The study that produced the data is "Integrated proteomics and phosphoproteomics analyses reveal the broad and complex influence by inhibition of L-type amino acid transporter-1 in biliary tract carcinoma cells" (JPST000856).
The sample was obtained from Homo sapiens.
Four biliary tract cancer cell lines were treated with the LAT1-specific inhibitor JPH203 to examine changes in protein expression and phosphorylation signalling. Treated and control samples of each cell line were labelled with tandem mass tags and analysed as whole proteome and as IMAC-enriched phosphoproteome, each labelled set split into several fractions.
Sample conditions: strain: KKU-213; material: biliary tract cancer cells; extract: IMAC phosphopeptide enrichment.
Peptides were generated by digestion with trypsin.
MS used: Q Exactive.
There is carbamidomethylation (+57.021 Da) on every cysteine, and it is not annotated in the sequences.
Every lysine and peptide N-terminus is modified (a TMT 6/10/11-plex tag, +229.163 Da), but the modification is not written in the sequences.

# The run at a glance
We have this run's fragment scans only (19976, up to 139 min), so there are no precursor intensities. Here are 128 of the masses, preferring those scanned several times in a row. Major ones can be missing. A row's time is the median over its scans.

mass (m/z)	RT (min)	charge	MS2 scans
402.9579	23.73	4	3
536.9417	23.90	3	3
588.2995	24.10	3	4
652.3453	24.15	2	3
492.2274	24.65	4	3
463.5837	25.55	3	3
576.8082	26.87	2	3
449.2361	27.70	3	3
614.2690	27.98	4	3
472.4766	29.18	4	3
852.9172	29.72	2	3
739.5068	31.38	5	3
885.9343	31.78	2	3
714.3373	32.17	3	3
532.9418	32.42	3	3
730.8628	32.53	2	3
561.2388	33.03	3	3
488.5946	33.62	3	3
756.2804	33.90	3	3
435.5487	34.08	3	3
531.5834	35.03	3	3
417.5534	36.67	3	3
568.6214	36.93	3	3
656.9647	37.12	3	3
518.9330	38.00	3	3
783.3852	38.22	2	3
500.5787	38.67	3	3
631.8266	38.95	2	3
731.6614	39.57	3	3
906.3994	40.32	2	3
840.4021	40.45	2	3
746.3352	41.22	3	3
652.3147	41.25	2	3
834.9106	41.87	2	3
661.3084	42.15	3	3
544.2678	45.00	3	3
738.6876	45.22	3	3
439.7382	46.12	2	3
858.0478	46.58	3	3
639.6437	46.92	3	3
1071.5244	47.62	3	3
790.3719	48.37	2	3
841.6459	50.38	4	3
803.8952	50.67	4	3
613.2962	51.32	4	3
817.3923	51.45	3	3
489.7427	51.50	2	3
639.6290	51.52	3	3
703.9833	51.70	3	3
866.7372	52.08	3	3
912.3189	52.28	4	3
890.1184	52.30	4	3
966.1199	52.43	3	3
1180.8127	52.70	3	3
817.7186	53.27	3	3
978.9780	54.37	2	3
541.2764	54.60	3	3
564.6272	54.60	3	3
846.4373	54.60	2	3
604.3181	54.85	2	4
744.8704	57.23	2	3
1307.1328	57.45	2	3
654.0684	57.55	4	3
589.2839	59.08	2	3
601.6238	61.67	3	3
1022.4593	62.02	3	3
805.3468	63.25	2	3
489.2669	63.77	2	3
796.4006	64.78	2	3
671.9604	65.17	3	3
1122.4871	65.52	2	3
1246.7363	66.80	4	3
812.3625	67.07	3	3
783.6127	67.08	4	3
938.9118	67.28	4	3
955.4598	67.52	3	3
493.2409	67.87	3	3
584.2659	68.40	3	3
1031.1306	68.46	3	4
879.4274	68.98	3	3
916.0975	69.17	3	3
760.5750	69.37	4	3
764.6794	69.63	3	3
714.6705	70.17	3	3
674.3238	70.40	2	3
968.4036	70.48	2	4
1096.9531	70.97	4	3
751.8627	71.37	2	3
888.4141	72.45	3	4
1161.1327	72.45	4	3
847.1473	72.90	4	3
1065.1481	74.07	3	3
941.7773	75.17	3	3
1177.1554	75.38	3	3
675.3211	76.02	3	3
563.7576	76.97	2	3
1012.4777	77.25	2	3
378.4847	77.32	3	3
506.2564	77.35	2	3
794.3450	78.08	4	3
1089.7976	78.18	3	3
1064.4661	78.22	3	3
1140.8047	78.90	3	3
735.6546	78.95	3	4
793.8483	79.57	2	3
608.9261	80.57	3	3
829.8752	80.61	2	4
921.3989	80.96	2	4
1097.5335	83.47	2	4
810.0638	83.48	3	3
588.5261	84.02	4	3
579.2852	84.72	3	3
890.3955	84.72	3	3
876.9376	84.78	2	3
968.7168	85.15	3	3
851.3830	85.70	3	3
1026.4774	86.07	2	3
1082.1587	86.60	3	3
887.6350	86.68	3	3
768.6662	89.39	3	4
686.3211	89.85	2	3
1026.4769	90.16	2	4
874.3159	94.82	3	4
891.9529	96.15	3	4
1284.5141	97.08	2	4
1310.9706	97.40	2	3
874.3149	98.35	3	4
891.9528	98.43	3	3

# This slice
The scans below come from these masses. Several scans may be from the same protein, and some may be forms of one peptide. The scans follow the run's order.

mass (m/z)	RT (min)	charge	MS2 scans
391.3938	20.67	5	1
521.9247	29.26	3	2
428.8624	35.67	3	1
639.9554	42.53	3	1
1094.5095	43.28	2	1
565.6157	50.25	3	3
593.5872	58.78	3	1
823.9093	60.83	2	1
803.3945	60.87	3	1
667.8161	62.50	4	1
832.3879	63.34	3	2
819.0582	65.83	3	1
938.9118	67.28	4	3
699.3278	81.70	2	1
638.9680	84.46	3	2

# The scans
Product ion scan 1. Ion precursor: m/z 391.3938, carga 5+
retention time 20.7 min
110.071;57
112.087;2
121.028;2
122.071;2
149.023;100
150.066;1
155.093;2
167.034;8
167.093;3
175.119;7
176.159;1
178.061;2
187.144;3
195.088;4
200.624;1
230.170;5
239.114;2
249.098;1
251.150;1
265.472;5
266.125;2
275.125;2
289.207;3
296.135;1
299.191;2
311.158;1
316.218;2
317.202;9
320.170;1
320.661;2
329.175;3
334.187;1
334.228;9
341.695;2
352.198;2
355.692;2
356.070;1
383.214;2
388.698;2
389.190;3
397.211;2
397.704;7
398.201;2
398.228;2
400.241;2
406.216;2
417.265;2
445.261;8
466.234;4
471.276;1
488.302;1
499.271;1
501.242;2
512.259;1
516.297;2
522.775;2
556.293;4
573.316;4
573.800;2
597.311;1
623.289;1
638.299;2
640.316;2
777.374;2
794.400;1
Labelled peaks: y1 175.119; b1 317.202; b2 445.261; b3 516.297; b4 573.316; b5++ 355.692; b6++ 406.216; y3-H3PO4 400.241; y3-H3PO4++ 200.624; y5-H3PO4++ 329.175; y7-H3PO4++ 466.234; b3-NH3 499.271; b4-NH3 556.293; b6-NH3 794.400; b6-H2O++ 397.211; b6-NH3++ 397.704; b8-NH3++ 522.775; a1 289.207; a2 417.265; a3 488.302; AGH internal 266.125; GHT internal 296.135; HTL-H2O internal 334.187; HTL internal 352.198; H immonium 110.071; R-NH3 immonium 112.087; cleaved tag 230.170
Call: SQAGHTLHHQES(ph)RR (99%)
Protein: Plakophilin-2 (PKP2, Q99959)

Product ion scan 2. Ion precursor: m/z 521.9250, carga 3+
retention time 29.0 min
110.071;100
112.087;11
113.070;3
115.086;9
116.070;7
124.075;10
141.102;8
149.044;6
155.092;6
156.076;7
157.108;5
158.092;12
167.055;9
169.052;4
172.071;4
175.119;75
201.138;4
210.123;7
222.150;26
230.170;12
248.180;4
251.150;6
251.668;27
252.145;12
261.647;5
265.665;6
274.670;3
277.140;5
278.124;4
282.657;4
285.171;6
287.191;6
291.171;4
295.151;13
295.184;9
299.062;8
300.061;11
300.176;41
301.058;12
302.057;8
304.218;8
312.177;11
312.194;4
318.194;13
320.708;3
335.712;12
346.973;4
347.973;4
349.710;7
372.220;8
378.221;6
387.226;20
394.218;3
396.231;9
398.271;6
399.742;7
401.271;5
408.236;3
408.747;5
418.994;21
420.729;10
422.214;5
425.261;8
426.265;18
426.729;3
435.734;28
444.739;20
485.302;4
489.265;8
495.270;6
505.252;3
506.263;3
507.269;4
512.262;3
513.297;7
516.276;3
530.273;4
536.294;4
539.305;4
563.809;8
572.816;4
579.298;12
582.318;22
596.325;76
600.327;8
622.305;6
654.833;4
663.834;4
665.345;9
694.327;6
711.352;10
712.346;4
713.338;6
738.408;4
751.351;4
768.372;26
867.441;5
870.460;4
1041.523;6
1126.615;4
Labelled peaks: y1 175.119; y2 312.177; y3 425.261; y4 539.305; y5 596.325; y6 711.352; y7 768.372; y8 867.441; b1 287.191; b2++ 222.150; b3++ 265.665; y1-H2O 157.108; y1-NH3 158.092; y2-NH3 295.151; y3-NH3 408.236; y5-NH3 579.298; y6-NH3 694.327; y7-NH3 751.351; b2-NH3 426.265; b3-NH3 513.297; b4-H3PO4++ 300.176; b5-H3PO4++ 349.710; b6-H3PO4++ 378.221; b7-H3PO4 870.460; b7-H3PO4++ 435.734; b9-H3PO4 1041.523; prec-H3PO4+++ 489.265; GN internal 172.071; LH internal 251.150; GNLH internal 422.214; H immonium 110.071; R-NH3 immonium 112.087; cleaved tag 230.170
Call: GRSS(ph)VGN(deam)GNLHR (90%)
Protein: Plakophilin-2 (PKP2, Q99959)

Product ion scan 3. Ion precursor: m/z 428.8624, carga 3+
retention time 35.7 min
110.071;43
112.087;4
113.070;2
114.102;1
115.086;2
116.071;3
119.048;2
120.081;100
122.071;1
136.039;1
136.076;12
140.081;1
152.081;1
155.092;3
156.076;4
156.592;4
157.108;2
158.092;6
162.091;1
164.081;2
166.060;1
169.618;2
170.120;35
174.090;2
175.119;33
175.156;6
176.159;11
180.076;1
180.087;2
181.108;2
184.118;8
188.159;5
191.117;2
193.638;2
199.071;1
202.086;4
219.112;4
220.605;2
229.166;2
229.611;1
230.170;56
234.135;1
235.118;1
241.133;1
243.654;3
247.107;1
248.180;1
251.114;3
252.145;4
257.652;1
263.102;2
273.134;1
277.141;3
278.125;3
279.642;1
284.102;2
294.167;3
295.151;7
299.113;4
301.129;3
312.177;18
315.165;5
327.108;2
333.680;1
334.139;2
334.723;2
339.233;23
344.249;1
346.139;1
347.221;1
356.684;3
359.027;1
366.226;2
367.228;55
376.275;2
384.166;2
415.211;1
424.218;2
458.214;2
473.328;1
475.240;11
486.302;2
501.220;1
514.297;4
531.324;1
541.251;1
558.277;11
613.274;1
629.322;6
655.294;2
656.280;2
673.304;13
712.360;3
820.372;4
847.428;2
Labelled peaks: y1 175.119; y2 312.177; y2++ 156.592; y3 475.240; b1 367.228; b1++ 184.118; b2 514.297; b2++ 257.652; b3 629.322; b3++ 315.165; y1-H2O 157.108; y1-NH3 158.092; y2-H2O 294.167; y2-NH3 295.151; y3-NH3 458.214; y3-NH3++ 229.611; y4-H3PO4 558.277; y4-H3PO4++ 279.642; y5-H3PO4 673.304; y6-H3PO4 820.372; b4-H3PO4 712.360; b4-H3PO4++ 356.684; a1 339.233; a2 486.302; FD internal 263.102; YH-CO internal 273.134; YH internal 301.129; H immonium 110.071; R-NH3 immonium 112.087; F immonium 120.081; Y immonium 136.076; cleaved tag 230.170
Call: HFDT(ph)YHR (99%)
Protein: Plakophilin-2 (PKP2, Q99959)

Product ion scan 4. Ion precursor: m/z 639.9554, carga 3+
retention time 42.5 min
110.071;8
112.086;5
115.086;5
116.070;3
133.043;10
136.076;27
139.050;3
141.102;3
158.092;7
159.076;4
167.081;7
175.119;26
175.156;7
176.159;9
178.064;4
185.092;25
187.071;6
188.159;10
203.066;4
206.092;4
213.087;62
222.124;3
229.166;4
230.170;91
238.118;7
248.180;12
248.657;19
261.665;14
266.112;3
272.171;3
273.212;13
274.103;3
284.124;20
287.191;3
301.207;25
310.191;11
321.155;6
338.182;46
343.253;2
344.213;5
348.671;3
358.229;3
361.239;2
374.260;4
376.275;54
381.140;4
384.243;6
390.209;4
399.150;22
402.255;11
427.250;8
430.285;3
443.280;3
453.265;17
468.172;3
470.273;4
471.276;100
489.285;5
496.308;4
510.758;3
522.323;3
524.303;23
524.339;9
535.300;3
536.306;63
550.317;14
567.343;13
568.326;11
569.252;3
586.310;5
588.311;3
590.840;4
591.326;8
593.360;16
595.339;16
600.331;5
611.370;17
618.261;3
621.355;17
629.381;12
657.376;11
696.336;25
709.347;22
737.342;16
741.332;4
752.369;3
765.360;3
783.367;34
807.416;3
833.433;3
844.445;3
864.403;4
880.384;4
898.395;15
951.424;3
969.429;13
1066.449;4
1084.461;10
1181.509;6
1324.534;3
Labelled peaks: y1 376.275; y2 536.306; y3 696.336; y3++ 348.671; y4 783.367; y5 898.395; y6 969.429; y7 1084.461; y8 1181.509; b1 301.207; b2 402.255; b3 569.252; b5 737.342; y4-H2O 765.360; y5-H2O 880.384; y6-H2O 951.424; y7-H2O 1066.449; y9-NH3++ 618.261; b2-H2O 384.243; b3-H3PO4 471.276; b4-H3PO4 568.326; a1 273.212; a2 374.260; a5 709.347; ADS internal 274.103; APD internal 284.124; PDAD internal 399.150; C(cam) immonium 133.043; cleaved tag 230.170
Call: ATS(ph)PAPDADSCCK (98%)
Protein: Keratinocyte differentiation factor 1 (KDF1, Q8NAX2) (or a close relative)

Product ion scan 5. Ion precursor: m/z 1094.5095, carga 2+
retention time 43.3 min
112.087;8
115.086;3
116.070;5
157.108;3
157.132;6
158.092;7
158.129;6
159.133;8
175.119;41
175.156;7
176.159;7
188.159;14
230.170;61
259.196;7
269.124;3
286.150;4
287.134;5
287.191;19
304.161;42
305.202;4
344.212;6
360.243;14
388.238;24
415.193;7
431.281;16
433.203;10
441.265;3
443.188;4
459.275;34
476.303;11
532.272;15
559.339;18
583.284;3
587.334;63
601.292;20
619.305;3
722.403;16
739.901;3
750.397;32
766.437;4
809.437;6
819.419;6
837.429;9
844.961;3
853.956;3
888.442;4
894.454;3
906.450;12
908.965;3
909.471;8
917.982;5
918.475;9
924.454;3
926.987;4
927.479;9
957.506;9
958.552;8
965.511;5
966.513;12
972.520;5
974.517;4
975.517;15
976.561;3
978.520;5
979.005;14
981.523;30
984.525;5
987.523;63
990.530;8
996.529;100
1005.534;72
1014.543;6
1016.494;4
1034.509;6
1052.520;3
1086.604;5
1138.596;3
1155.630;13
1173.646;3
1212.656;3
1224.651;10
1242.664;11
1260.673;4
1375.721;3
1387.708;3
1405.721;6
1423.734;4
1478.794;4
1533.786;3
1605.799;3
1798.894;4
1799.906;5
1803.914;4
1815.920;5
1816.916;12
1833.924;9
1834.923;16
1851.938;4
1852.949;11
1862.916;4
Labelled peaks: y1 175.119; y2 304.161; y3 433.203; y4 532.272; b1 287.191; b2 388.238; b3 459.275; b4 587.334; b5 750.397; b6 837.429; y1-H2O 157.108; y1-NH3 158.092; y2-H2O 286.150; y2-NH3 287.134; y3-H2O 415.193; y5-H3PO4 601.292; y6-H3PO4 958.552; y7-H3PO4 1086.604; b3-H2O 441.265; b6-H2O 819.419; b7-H3PO4 906.450; b8-H3PO4 1034.509; a1 259.196; a2 360.243; a3 431.281; a4 559.339; a5 722.403; a6 809.437; R-NH3 immonium 112.087; cleaved tag 230.170
Call: GTAQYSS(ph)QKS(ph)VEER (75%); GTAQYS(ph)SQKS(ph)VEER (20%)
Positional isomers that this scan does not fully resolve.
Protein: Plakophilin-2 (PKP2, Q99959)

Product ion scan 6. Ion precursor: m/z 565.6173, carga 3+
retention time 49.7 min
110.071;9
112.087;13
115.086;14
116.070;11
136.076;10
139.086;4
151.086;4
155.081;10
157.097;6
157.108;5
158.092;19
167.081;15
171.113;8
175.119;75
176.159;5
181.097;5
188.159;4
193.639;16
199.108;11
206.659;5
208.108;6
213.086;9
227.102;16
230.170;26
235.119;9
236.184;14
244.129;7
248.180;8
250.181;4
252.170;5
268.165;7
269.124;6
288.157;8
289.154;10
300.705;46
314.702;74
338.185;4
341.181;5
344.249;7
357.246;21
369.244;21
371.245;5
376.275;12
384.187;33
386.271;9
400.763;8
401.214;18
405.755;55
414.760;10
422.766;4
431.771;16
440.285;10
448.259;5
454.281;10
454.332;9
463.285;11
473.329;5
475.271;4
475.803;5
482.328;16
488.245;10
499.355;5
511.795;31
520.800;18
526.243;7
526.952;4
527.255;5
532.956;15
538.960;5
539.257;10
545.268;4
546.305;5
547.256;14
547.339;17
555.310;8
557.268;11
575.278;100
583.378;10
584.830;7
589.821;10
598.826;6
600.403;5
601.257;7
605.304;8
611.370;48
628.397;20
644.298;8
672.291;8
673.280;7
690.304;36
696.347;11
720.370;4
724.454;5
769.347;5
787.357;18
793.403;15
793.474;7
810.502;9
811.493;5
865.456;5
Labelled peaks: y1 175.119; y3 401.214; y4 488.245; y5 575.278; y6 690.304; y7 787.357; b1 386.271; b1++ 193.639; b2 499.355; b2++ 250.181; b3 628.397; b3++ 314.702; b4++ 371.245; b10++ 696.347; y1-H2O 157.108; y1-NH3 158.092; y3-NH3 384.187; y5-H2O 557.268; y6-H2O 672.291; y6-NH3 673.280; y7-H2O 769.347; b2-NH3 482.328; b3-NH3 611.370; b4-NH3 724.454; b5-H3PO4 810.502; b5-H3PO4++ 405.755; b6-H3PO4++ 454.281; b7-H3PO4++ 511.795; b8-H3PO4++ 555.310; b9-H3PO4++ 598.826; a3 600.403; prec-H3PO4+++ 532.956; PE-CO internal 199.108; PD internal 213.086; PE internal 227.102; R-NH3 immonium 112.087; cleaved tag 230.170
Call: RLEIS(ph)PDSSPER (99%)
Protein: Plakophilin-2 (PKP2, Q99959)

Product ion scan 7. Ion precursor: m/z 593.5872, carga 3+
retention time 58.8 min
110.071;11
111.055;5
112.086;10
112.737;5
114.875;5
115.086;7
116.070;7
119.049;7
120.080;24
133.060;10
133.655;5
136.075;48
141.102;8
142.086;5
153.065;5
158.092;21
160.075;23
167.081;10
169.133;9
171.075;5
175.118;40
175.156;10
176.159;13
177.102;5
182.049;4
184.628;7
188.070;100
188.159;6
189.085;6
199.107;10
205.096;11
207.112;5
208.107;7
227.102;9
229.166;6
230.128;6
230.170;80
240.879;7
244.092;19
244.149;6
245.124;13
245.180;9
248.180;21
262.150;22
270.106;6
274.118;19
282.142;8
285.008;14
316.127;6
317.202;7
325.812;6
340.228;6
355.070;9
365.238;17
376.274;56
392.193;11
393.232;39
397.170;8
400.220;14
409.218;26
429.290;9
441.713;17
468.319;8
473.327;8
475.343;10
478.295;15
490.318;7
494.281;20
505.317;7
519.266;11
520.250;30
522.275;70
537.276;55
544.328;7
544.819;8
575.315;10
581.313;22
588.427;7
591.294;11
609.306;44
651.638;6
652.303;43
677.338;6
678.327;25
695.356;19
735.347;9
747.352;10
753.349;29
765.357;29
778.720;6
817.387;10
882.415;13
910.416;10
Labelled peaks: y1 175.118; y2 262.150; y3 409.218; y4 537.276; y5 652.303; y6 753.349; b1 393.232; b2 522.275; b3 609.306; y1-NH3 158.092; y2-NH3 245.124; y3-NH3 392.193; y4-H2O 519.266; y4-NH3 520.250; b3-H2O 591.294; b4-H2O 678.327; b5-H3PO4 765.357; a1 365.238; a2 494.281; a3 581.313; DQ internal 244.092; R-NH3 immonium 112.086; F immonium 120.080; Y immonium 136.075; cleaved tag 230.170
Call: YESSS(ph)YTDQFSR (60%); YESS(ph)SYTDQFSR (35%)
Positional isomers that this scan does not fully resolve.
Protein: Tight junction protein 1 (TJP1, Q07157)

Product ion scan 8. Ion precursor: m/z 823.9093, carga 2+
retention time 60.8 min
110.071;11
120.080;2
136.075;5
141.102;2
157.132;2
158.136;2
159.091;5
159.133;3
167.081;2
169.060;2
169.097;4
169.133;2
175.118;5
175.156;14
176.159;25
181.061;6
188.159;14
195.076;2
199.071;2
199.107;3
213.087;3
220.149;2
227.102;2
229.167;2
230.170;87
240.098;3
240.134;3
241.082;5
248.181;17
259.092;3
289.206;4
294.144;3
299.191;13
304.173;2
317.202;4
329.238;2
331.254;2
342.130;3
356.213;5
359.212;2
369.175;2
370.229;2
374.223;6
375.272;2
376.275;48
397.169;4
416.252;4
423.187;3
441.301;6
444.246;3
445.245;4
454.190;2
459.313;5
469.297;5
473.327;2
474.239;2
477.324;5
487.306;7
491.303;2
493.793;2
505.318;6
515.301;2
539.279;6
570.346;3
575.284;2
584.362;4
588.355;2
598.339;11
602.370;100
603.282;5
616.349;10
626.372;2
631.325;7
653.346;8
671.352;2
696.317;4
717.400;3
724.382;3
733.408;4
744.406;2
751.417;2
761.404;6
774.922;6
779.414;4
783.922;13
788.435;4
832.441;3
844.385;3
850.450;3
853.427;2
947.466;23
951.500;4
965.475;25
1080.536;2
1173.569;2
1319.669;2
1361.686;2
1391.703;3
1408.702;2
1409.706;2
Labelled peaks: y1 376.275; y2 505.318; y3 602.370; y4 717.400; y5 788.435; y6 951.500; y7 1080.536; b1 397.169; b2 454.190; b4 696.317; y2-H2O 487.306; y3-H2O 584.362; b2-H3PO4 356.213; b3-H3PO4 469.297; b4-H3PO4 598.339; b5-H3PO4 761.404; b6-H3PO4 832.441; b7-H3PO4 947.466; b9-H3PO4 1173.569; a1 369.175; a3 539.279; prec-H3PO4++ 774.922; DPE internal 342.130; Y immonium 136.075; cleaved tag 230.170
Call: S(ph)GLEYADPEK (99%)
Protein: Caveolin-2 (CAV2, P51636)

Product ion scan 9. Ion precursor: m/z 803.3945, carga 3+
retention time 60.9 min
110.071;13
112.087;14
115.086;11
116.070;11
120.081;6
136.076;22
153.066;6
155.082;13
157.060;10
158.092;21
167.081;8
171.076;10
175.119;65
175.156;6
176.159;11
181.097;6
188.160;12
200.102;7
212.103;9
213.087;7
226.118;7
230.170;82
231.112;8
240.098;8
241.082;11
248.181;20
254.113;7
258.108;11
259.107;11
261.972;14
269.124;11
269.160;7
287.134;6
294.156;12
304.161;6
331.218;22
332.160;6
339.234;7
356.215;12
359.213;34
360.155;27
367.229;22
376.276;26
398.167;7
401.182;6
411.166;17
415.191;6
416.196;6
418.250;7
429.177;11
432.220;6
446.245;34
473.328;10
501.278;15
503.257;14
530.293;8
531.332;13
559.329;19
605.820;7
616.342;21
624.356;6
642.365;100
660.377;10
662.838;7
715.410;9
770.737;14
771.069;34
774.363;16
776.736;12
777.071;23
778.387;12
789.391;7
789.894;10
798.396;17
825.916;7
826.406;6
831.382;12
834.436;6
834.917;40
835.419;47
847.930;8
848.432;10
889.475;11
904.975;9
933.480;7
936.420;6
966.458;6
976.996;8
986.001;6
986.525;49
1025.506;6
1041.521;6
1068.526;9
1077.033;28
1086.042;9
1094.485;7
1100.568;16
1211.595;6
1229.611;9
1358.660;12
Labelled peaks: y1 175.119; y2 304.161; y3 432.220; y4 503.257; y5 616.342; y6 715.410; y8 889.475; y9 986.525; y10 1100.568; y11 1229.611; y12 1358.660; y15++ 834.917; b1 359.213; b2 446.245; b3 559.329; y1-NH3 158.092; y2-NH3 287.134; y3-NH3 415.191; y11-H2O 1211.595; y15-H2O++ 825.916; y15-NH3++ 826.406; b4-H3PO4 642.365; b9-H3PO4++ 605.820; b10-H3PO4++ 662.838; b13-H3PO4++ 798.396; b14-H3PO4++ 847.930; a1 331.218; a2 418.250; a3 531.332; prec-H3PO4+++ 770.737; PG internal 155.082; AQ internal 200.102; NP internal 212.103; QE-H2O internal 240.098; QE internal 258.108; R-NH3 immonium 112.087; cleaved tag 230.170; prec-H3PO4+++ isotope 771.069; y15++ isotope 835.419; b14-H3PO4++ isotope 848.432
Call: ESLT(ph)PGREENPSSVLAQER (99%)
Protein: Glucocorticoid receptor (NR3C1, P04150)

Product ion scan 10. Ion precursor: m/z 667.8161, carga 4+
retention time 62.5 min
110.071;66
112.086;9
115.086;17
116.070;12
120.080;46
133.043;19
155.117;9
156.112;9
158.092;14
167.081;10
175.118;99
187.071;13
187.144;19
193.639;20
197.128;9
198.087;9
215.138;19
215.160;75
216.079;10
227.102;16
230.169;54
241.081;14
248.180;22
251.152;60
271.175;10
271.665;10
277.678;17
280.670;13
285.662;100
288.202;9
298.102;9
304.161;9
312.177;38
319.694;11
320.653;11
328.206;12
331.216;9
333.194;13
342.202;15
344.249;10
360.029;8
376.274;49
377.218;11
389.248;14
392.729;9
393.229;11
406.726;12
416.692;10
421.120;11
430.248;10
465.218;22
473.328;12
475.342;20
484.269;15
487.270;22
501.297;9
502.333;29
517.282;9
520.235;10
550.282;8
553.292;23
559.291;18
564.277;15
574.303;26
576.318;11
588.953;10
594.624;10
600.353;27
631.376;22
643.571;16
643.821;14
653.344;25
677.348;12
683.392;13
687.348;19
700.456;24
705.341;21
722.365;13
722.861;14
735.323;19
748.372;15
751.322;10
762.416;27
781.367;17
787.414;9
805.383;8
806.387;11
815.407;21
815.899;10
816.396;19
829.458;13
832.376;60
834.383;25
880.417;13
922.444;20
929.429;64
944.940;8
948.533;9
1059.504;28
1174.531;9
Labelled peaks: y1 175.118; y2 288.202; y3 389.248; y4 502.333; y5 631.376; y6 762.416; y7 922.444; y8 1059.504; y9 1174.531; y11++ 722.365; b1++ 193.639; b2 501.297; b2++ 251.152; b6++ 520.235; y1-NH3 158.092; y2-NH3 271.175; y13-H2O++ 806.387; b2-NH3 484.269; b3-H3PO4++ 285.662; b4-H3PO4++ 342.202; b5-H3PO4++ 406.726; b8-H3PO4++ 564.277; CME internal 421.120; H immonium 110.071; R-NH3 immonium 112.086; C(cam) immonium 133.043; cleaved tag 230.169; y11++ isotope 722.861
Call: RDS(ph)LEEGELRDHCMEITIR (99%)
Protein: Cyclin-dependent kinase 11A (CDK11A, Q9UQ88)

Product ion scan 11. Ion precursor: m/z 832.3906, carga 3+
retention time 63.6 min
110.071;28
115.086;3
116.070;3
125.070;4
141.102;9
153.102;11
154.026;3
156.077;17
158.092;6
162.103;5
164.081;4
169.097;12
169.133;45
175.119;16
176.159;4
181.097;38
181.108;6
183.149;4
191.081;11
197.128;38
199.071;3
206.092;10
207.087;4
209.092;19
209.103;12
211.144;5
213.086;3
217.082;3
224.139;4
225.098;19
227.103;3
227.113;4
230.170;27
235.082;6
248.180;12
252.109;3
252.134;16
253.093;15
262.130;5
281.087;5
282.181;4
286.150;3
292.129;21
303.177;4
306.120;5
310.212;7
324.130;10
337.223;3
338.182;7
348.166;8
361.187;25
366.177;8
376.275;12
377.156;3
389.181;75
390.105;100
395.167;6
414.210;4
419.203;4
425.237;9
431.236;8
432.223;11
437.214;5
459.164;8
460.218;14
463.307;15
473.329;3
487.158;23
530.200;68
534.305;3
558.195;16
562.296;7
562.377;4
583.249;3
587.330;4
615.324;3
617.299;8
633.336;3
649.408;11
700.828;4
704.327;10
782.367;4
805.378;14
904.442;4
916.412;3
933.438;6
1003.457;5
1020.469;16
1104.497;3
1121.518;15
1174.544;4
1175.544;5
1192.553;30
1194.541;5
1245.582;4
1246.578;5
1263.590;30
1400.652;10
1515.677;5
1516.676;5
Labelled peaks: no assignments
Call: no confident match

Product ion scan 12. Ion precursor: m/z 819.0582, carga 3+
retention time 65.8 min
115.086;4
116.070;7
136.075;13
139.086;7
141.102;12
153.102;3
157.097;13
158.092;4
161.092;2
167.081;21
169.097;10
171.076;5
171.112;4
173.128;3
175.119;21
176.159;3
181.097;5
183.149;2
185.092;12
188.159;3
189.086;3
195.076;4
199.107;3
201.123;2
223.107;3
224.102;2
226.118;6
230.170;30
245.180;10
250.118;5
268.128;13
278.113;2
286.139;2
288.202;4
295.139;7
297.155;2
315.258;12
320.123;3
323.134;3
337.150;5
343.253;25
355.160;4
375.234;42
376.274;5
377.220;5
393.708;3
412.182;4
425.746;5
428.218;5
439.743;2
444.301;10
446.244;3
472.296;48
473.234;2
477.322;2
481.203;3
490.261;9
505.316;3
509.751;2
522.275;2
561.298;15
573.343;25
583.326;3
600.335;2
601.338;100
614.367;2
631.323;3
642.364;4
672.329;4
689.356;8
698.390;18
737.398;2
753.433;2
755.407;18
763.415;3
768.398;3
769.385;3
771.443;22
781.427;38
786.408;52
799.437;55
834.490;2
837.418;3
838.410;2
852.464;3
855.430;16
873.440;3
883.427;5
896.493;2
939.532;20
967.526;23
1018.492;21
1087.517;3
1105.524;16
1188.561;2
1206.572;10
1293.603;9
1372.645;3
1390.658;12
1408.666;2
Labelled peaks: y1 175.119; y2 288.202; y3 375.234; y4 490.261; y5 561.298; y6 689.356; y7 786.408; y7++ 393.708; b1 343.253; b2 472.296; b3 601.338; b4 698.390; b5 799.437; b6 896.493; b7 967.526; y1-NH3 158.092; y4-NH3 473.234; y6-NH3 672.329; y7-H2O 768.398; y7-NH3 769.385; y8-H3PO4 855.430; y8-H3PO4++ 428.218; y9-H3PO4 1018.492; y9-H3PO4++ 509.751; y10-H3PO4 1105.524; y11-H3PO4 1206.572; y12-H3PO4 1293.603; y13-H3PO4 1390.658; b3-H2O 583.326; b5-H2O 781.427; a1 315.258; a2 444.301; a3 573.343; a5 771.443; a7 939.532; PA-CO internal 141.102; PS-CO internal 157.097; ST-CO internal 161.092; PS-H2O internal 167.081; PA internal 169.097; ST-H2O internal 171.076; PT-CO internal 171.112; SL-CO internal 173.128; PT-H2O internal 181.097; PS internal 185.092; ST internal 189.086; PT internal 199.107; SL internal 201.123; PQ internal 226.118; PST-H2O internal 268.128; PST internal 286.139; PQA internal 297.155; PQAD internal 412.182; Y immonium 136.075; cleaved tag 230.170
Call: LEEPTPAPSTSYS(ph)PQADSLR (99%)
Protein: Tight junction protein 1 (TJP1, Q07157)

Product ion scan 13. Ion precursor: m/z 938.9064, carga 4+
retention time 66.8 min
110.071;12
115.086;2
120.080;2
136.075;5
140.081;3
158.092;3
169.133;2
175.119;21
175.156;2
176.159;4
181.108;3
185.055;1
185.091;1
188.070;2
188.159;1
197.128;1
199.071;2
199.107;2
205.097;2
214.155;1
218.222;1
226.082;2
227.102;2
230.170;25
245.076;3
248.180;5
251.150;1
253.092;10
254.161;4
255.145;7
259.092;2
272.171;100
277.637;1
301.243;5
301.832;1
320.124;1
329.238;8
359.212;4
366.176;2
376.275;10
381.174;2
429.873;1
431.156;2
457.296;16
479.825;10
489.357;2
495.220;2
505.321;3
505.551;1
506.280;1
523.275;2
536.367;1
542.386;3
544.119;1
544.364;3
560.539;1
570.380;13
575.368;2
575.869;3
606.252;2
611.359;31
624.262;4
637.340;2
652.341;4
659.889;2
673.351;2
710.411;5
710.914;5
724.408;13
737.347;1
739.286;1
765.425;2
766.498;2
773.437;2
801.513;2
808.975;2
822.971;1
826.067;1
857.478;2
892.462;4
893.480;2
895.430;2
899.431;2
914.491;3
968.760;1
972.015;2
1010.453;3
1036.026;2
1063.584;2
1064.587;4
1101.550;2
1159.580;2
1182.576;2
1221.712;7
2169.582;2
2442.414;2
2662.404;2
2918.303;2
Labelled peaks: y1 175.119; y2 272.171; y5 637.340; y7 895.430; y8 1010.453; b1 329.238; b2 457.296; b3 570.380; b5 766.498; b7++ 505.321; b9 1221.712; b9++ 611.359; b10++ 659.889; b11++ 724.408; y1-NH3 158.092; y2-H2O 254.161; y2-NH3 255.145; b15-H3PO4++ 914.491; b17-H3PO4++ 1036.026; a1 301.243; a3 542.386; PV-CO internal 169.133; PV internal 197.128; PE-CO internal 199.107; PE internal 227.102; ED internal 245.076; IH internal 251.150; HD internal 253.092; EE internal 259.092; IHD internal 366.176; EIHD internal 495.220; PVSRPD internal 652.341; H immonium 110.071; Y immonium 136.075; cleaved tag 230.170
Call: VQIPVSRPDPEPVS(ph)DNEEDSY(ph)DEEIHDPR (60%); VQIPVSRPDPEPVS(ph)DNEEDS(ph)YDEEIHDPR (35%)
Positional isomers that this scan does not fully resolve.
Protein: Tight junction protein 1 (TJP1, Q07157)

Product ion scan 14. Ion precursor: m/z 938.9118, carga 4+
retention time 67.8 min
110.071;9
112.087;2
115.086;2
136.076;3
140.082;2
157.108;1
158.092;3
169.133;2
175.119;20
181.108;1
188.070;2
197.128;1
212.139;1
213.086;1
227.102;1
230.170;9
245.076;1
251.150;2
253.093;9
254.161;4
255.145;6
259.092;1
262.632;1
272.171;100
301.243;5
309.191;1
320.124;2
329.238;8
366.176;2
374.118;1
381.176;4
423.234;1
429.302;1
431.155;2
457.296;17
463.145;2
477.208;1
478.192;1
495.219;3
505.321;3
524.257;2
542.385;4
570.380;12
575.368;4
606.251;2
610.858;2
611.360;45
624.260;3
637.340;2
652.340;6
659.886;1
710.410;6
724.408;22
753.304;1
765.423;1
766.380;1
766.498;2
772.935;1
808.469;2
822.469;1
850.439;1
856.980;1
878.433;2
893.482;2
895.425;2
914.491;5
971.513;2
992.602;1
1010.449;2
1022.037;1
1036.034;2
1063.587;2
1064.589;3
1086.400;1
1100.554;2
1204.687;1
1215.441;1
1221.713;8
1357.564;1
Labelled peaks: y1 175.119; y2 272.171; y4 524.257; y4++ 262.632; y5 637.340; y6 766.380; y7 895.425; y8 1010.449; b1 329.238; b2 457.296; b3 570.380; b5 766.498; b7++ 505.321; b9 1221.713; b9++ 611.360; b10++ 659.886; b11++ 724.408; b12++ 772.935; b13++ 822.469; y1-H2O 157.108; y1-NH3 158.092; y2-H2O 254.161; y2-NH3 255.145; y11-H3PO4 1357.564; b7-NH3 992.602; b9-NH3 1204.687; b14-H3PO4++ 856.980; b15-H3PO4++ 914.491; b16-H3PO4++ 971.513; b17-H3PO4++ 1036.034; b18-H3PO4++ 1100.554; a1 301.243; a2 429.302; a3 542.385; PV-CO internal 169.133; PV internal 197.128; PD internal 213.086; PE internal 227.102; ED internal 245.076; IH internal 251.150; HD internal 253.093; EE internal 259.092; IHD internal 366.176; EED internal 374.118; EIHD internal 495.219; PVSRPD internal 652.340; H immonium 110.071; R-NH3 immonium 112.087; Y immonium 136.076; cleaved tag 230.170
Call: VQIPVSRPDPEPVS(ph)DNEEDS(ph)YDEEIHDPR (75%); VQIPVSRPDPEPVS(ph)DNEEDSY(ph)DEEIHDPR (25%)
Positional isomers that this scan does not fully resolve.
Protein: Tight junction protein 1 (TJP1, Q07157)

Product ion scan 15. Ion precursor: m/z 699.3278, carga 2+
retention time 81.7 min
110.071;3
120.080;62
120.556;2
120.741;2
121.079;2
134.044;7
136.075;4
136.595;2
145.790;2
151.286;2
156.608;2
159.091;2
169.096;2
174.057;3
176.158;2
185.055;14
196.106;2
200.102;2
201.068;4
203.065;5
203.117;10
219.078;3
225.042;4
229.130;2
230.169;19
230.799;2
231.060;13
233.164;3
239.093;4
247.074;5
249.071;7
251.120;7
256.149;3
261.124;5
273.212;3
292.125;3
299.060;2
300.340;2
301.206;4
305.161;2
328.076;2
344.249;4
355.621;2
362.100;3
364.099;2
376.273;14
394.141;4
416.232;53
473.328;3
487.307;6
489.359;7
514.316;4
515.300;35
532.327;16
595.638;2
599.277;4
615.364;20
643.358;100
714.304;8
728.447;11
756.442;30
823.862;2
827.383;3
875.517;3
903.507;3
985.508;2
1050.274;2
Labelled peaks: y1 134.044; y2 249.071; y3 364.099; b1 301.206; b2 416.232; b3 515.300; b4 643.358; b5 756.442; b6 903.507; y2-H2O 231.060; a1 273.212; a3 487.307; a4 615.364; a5 728.447; a6 875.517; MD-CO internal 219.078; MD internal 247.074; MDD internal 362.100; FMD internal 394.141; F immonium 120.080; cleaved tag 230.169
Call: ADVQLFMDDD (99%)
Protein: Caveolin-2 (CAV2, P51636)

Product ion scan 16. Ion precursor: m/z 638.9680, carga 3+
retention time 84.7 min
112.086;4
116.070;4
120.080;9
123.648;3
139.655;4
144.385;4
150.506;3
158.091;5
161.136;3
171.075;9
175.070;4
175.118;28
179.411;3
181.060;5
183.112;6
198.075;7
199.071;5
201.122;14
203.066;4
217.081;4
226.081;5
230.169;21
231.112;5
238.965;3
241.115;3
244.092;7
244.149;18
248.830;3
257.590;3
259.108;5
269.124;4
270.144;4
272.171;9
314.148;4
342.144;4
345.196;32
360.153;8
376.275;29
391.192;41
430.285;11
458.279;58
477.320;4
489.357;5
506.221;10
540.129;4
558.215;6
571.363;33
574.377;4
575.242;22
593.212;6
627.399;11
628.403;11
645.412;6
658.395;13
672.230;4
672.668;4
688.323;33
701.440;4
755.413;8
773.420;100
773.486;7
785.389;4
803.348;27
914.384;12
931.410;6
Labelled peaks: y1 175.118; y3 391.192; y4 506.221; b1 345.196; b2 458.279; b3 571.363; b4 658.395; b5 773.420; y1-NH3 158.091; y5-H3PO4 575.242; y6-H3PO4 688.323; y7-H3PO4 803.348; y8-H3PO4 931.410; b5-H2O 755.413; a2 430.285; SD-CO internal 175.070; LS-H2O internal 183.112; SE-H2O internal 199.071; LS internal 201.122; SD internal 203.066; SE internal 217.081; QD internal 244.092; R-NH3 immonium 112.086; cleaved tag 230.169
Call: DLLSDLQDIS(ph)DSER (99%)
Protein: Cyclin-dependent kinase 11A (CDK11A, Q9UQ88) (or a close relative)

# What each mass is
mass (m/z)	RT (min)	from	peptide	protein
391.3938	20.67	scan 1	SQAGHTLHHQES(ph)RR	PKP2
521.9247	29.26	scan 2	GRSS(ph)VGN(deam)GNLHR	PKP2
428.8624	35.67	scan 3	HFDT(ph)YHR	PKP2
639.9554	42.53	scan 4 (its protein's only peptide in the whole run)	ATS(ph)PAPDADSCCK	KDF1 (or a close relative) (rests on one peptide)
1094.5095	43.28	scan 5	GTAQYSS(ph)QKS(ph)VEER (site uncertain)	PKP2
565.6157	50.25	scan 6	RLEIS(ph)PDSSPER	PKP2
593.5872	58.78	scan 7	YESSS(ph)YTDQFSR (site uncertain)	TJP1
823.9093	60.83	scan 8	S(ph)GLEYADPEK	CAV2
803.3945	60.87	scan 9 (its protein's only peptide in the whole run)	ESLT(ph)PGREENPSSVLAQER	NR3C1 (rests on one peptide)
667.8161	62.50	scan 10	RDS(ph)LEEGELRDHCMEITIR	CDK11A
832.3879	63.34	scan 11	unknown	-
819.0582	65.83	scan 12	LEEPTPAPSTSYS(ph)PQADSLR	TJP1
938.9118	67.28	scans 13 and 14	VQIPVSRPDPEPVS(ph)DNEEDS(ph)YDEEIHDPR (site uncertain)	TJP1
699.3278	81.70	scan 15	ADVQLFMDDD	CAV2
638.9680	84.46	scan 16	DLLSDLQDIS(ph)DSER	CDK11A (or a close relative)

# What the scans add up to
- Scans 1, 2, 3, 5 and 6: 5 peptides of Plakophilin-2 (PKP2, Q99959). These scans cover residues 68-79, 126-139, 147-158, 172-185 and 213-219 of its 881 residues.
- Scans 7, 12, 13 and 14: 3 peptides of Tight junction protein 1 (TJP1, Q07157). These scans cover residues 112-140, 956-975 and 1061-1072 of its 1748 residues.
- Scans 8 and 15: 2 peptides of Caveolin-2 (CAV2, P51636). These scans cover residues 8-17 and 23-32 of its 162 residues.
- Scans 10 and 16: 2 peptides of Cyclin-dependent kinase 11A (CDK11A, Q9UQ88). These scans cover residues 45-63 and 262-275 of its 783 residues. 1 of the peptides could also come from a close relative.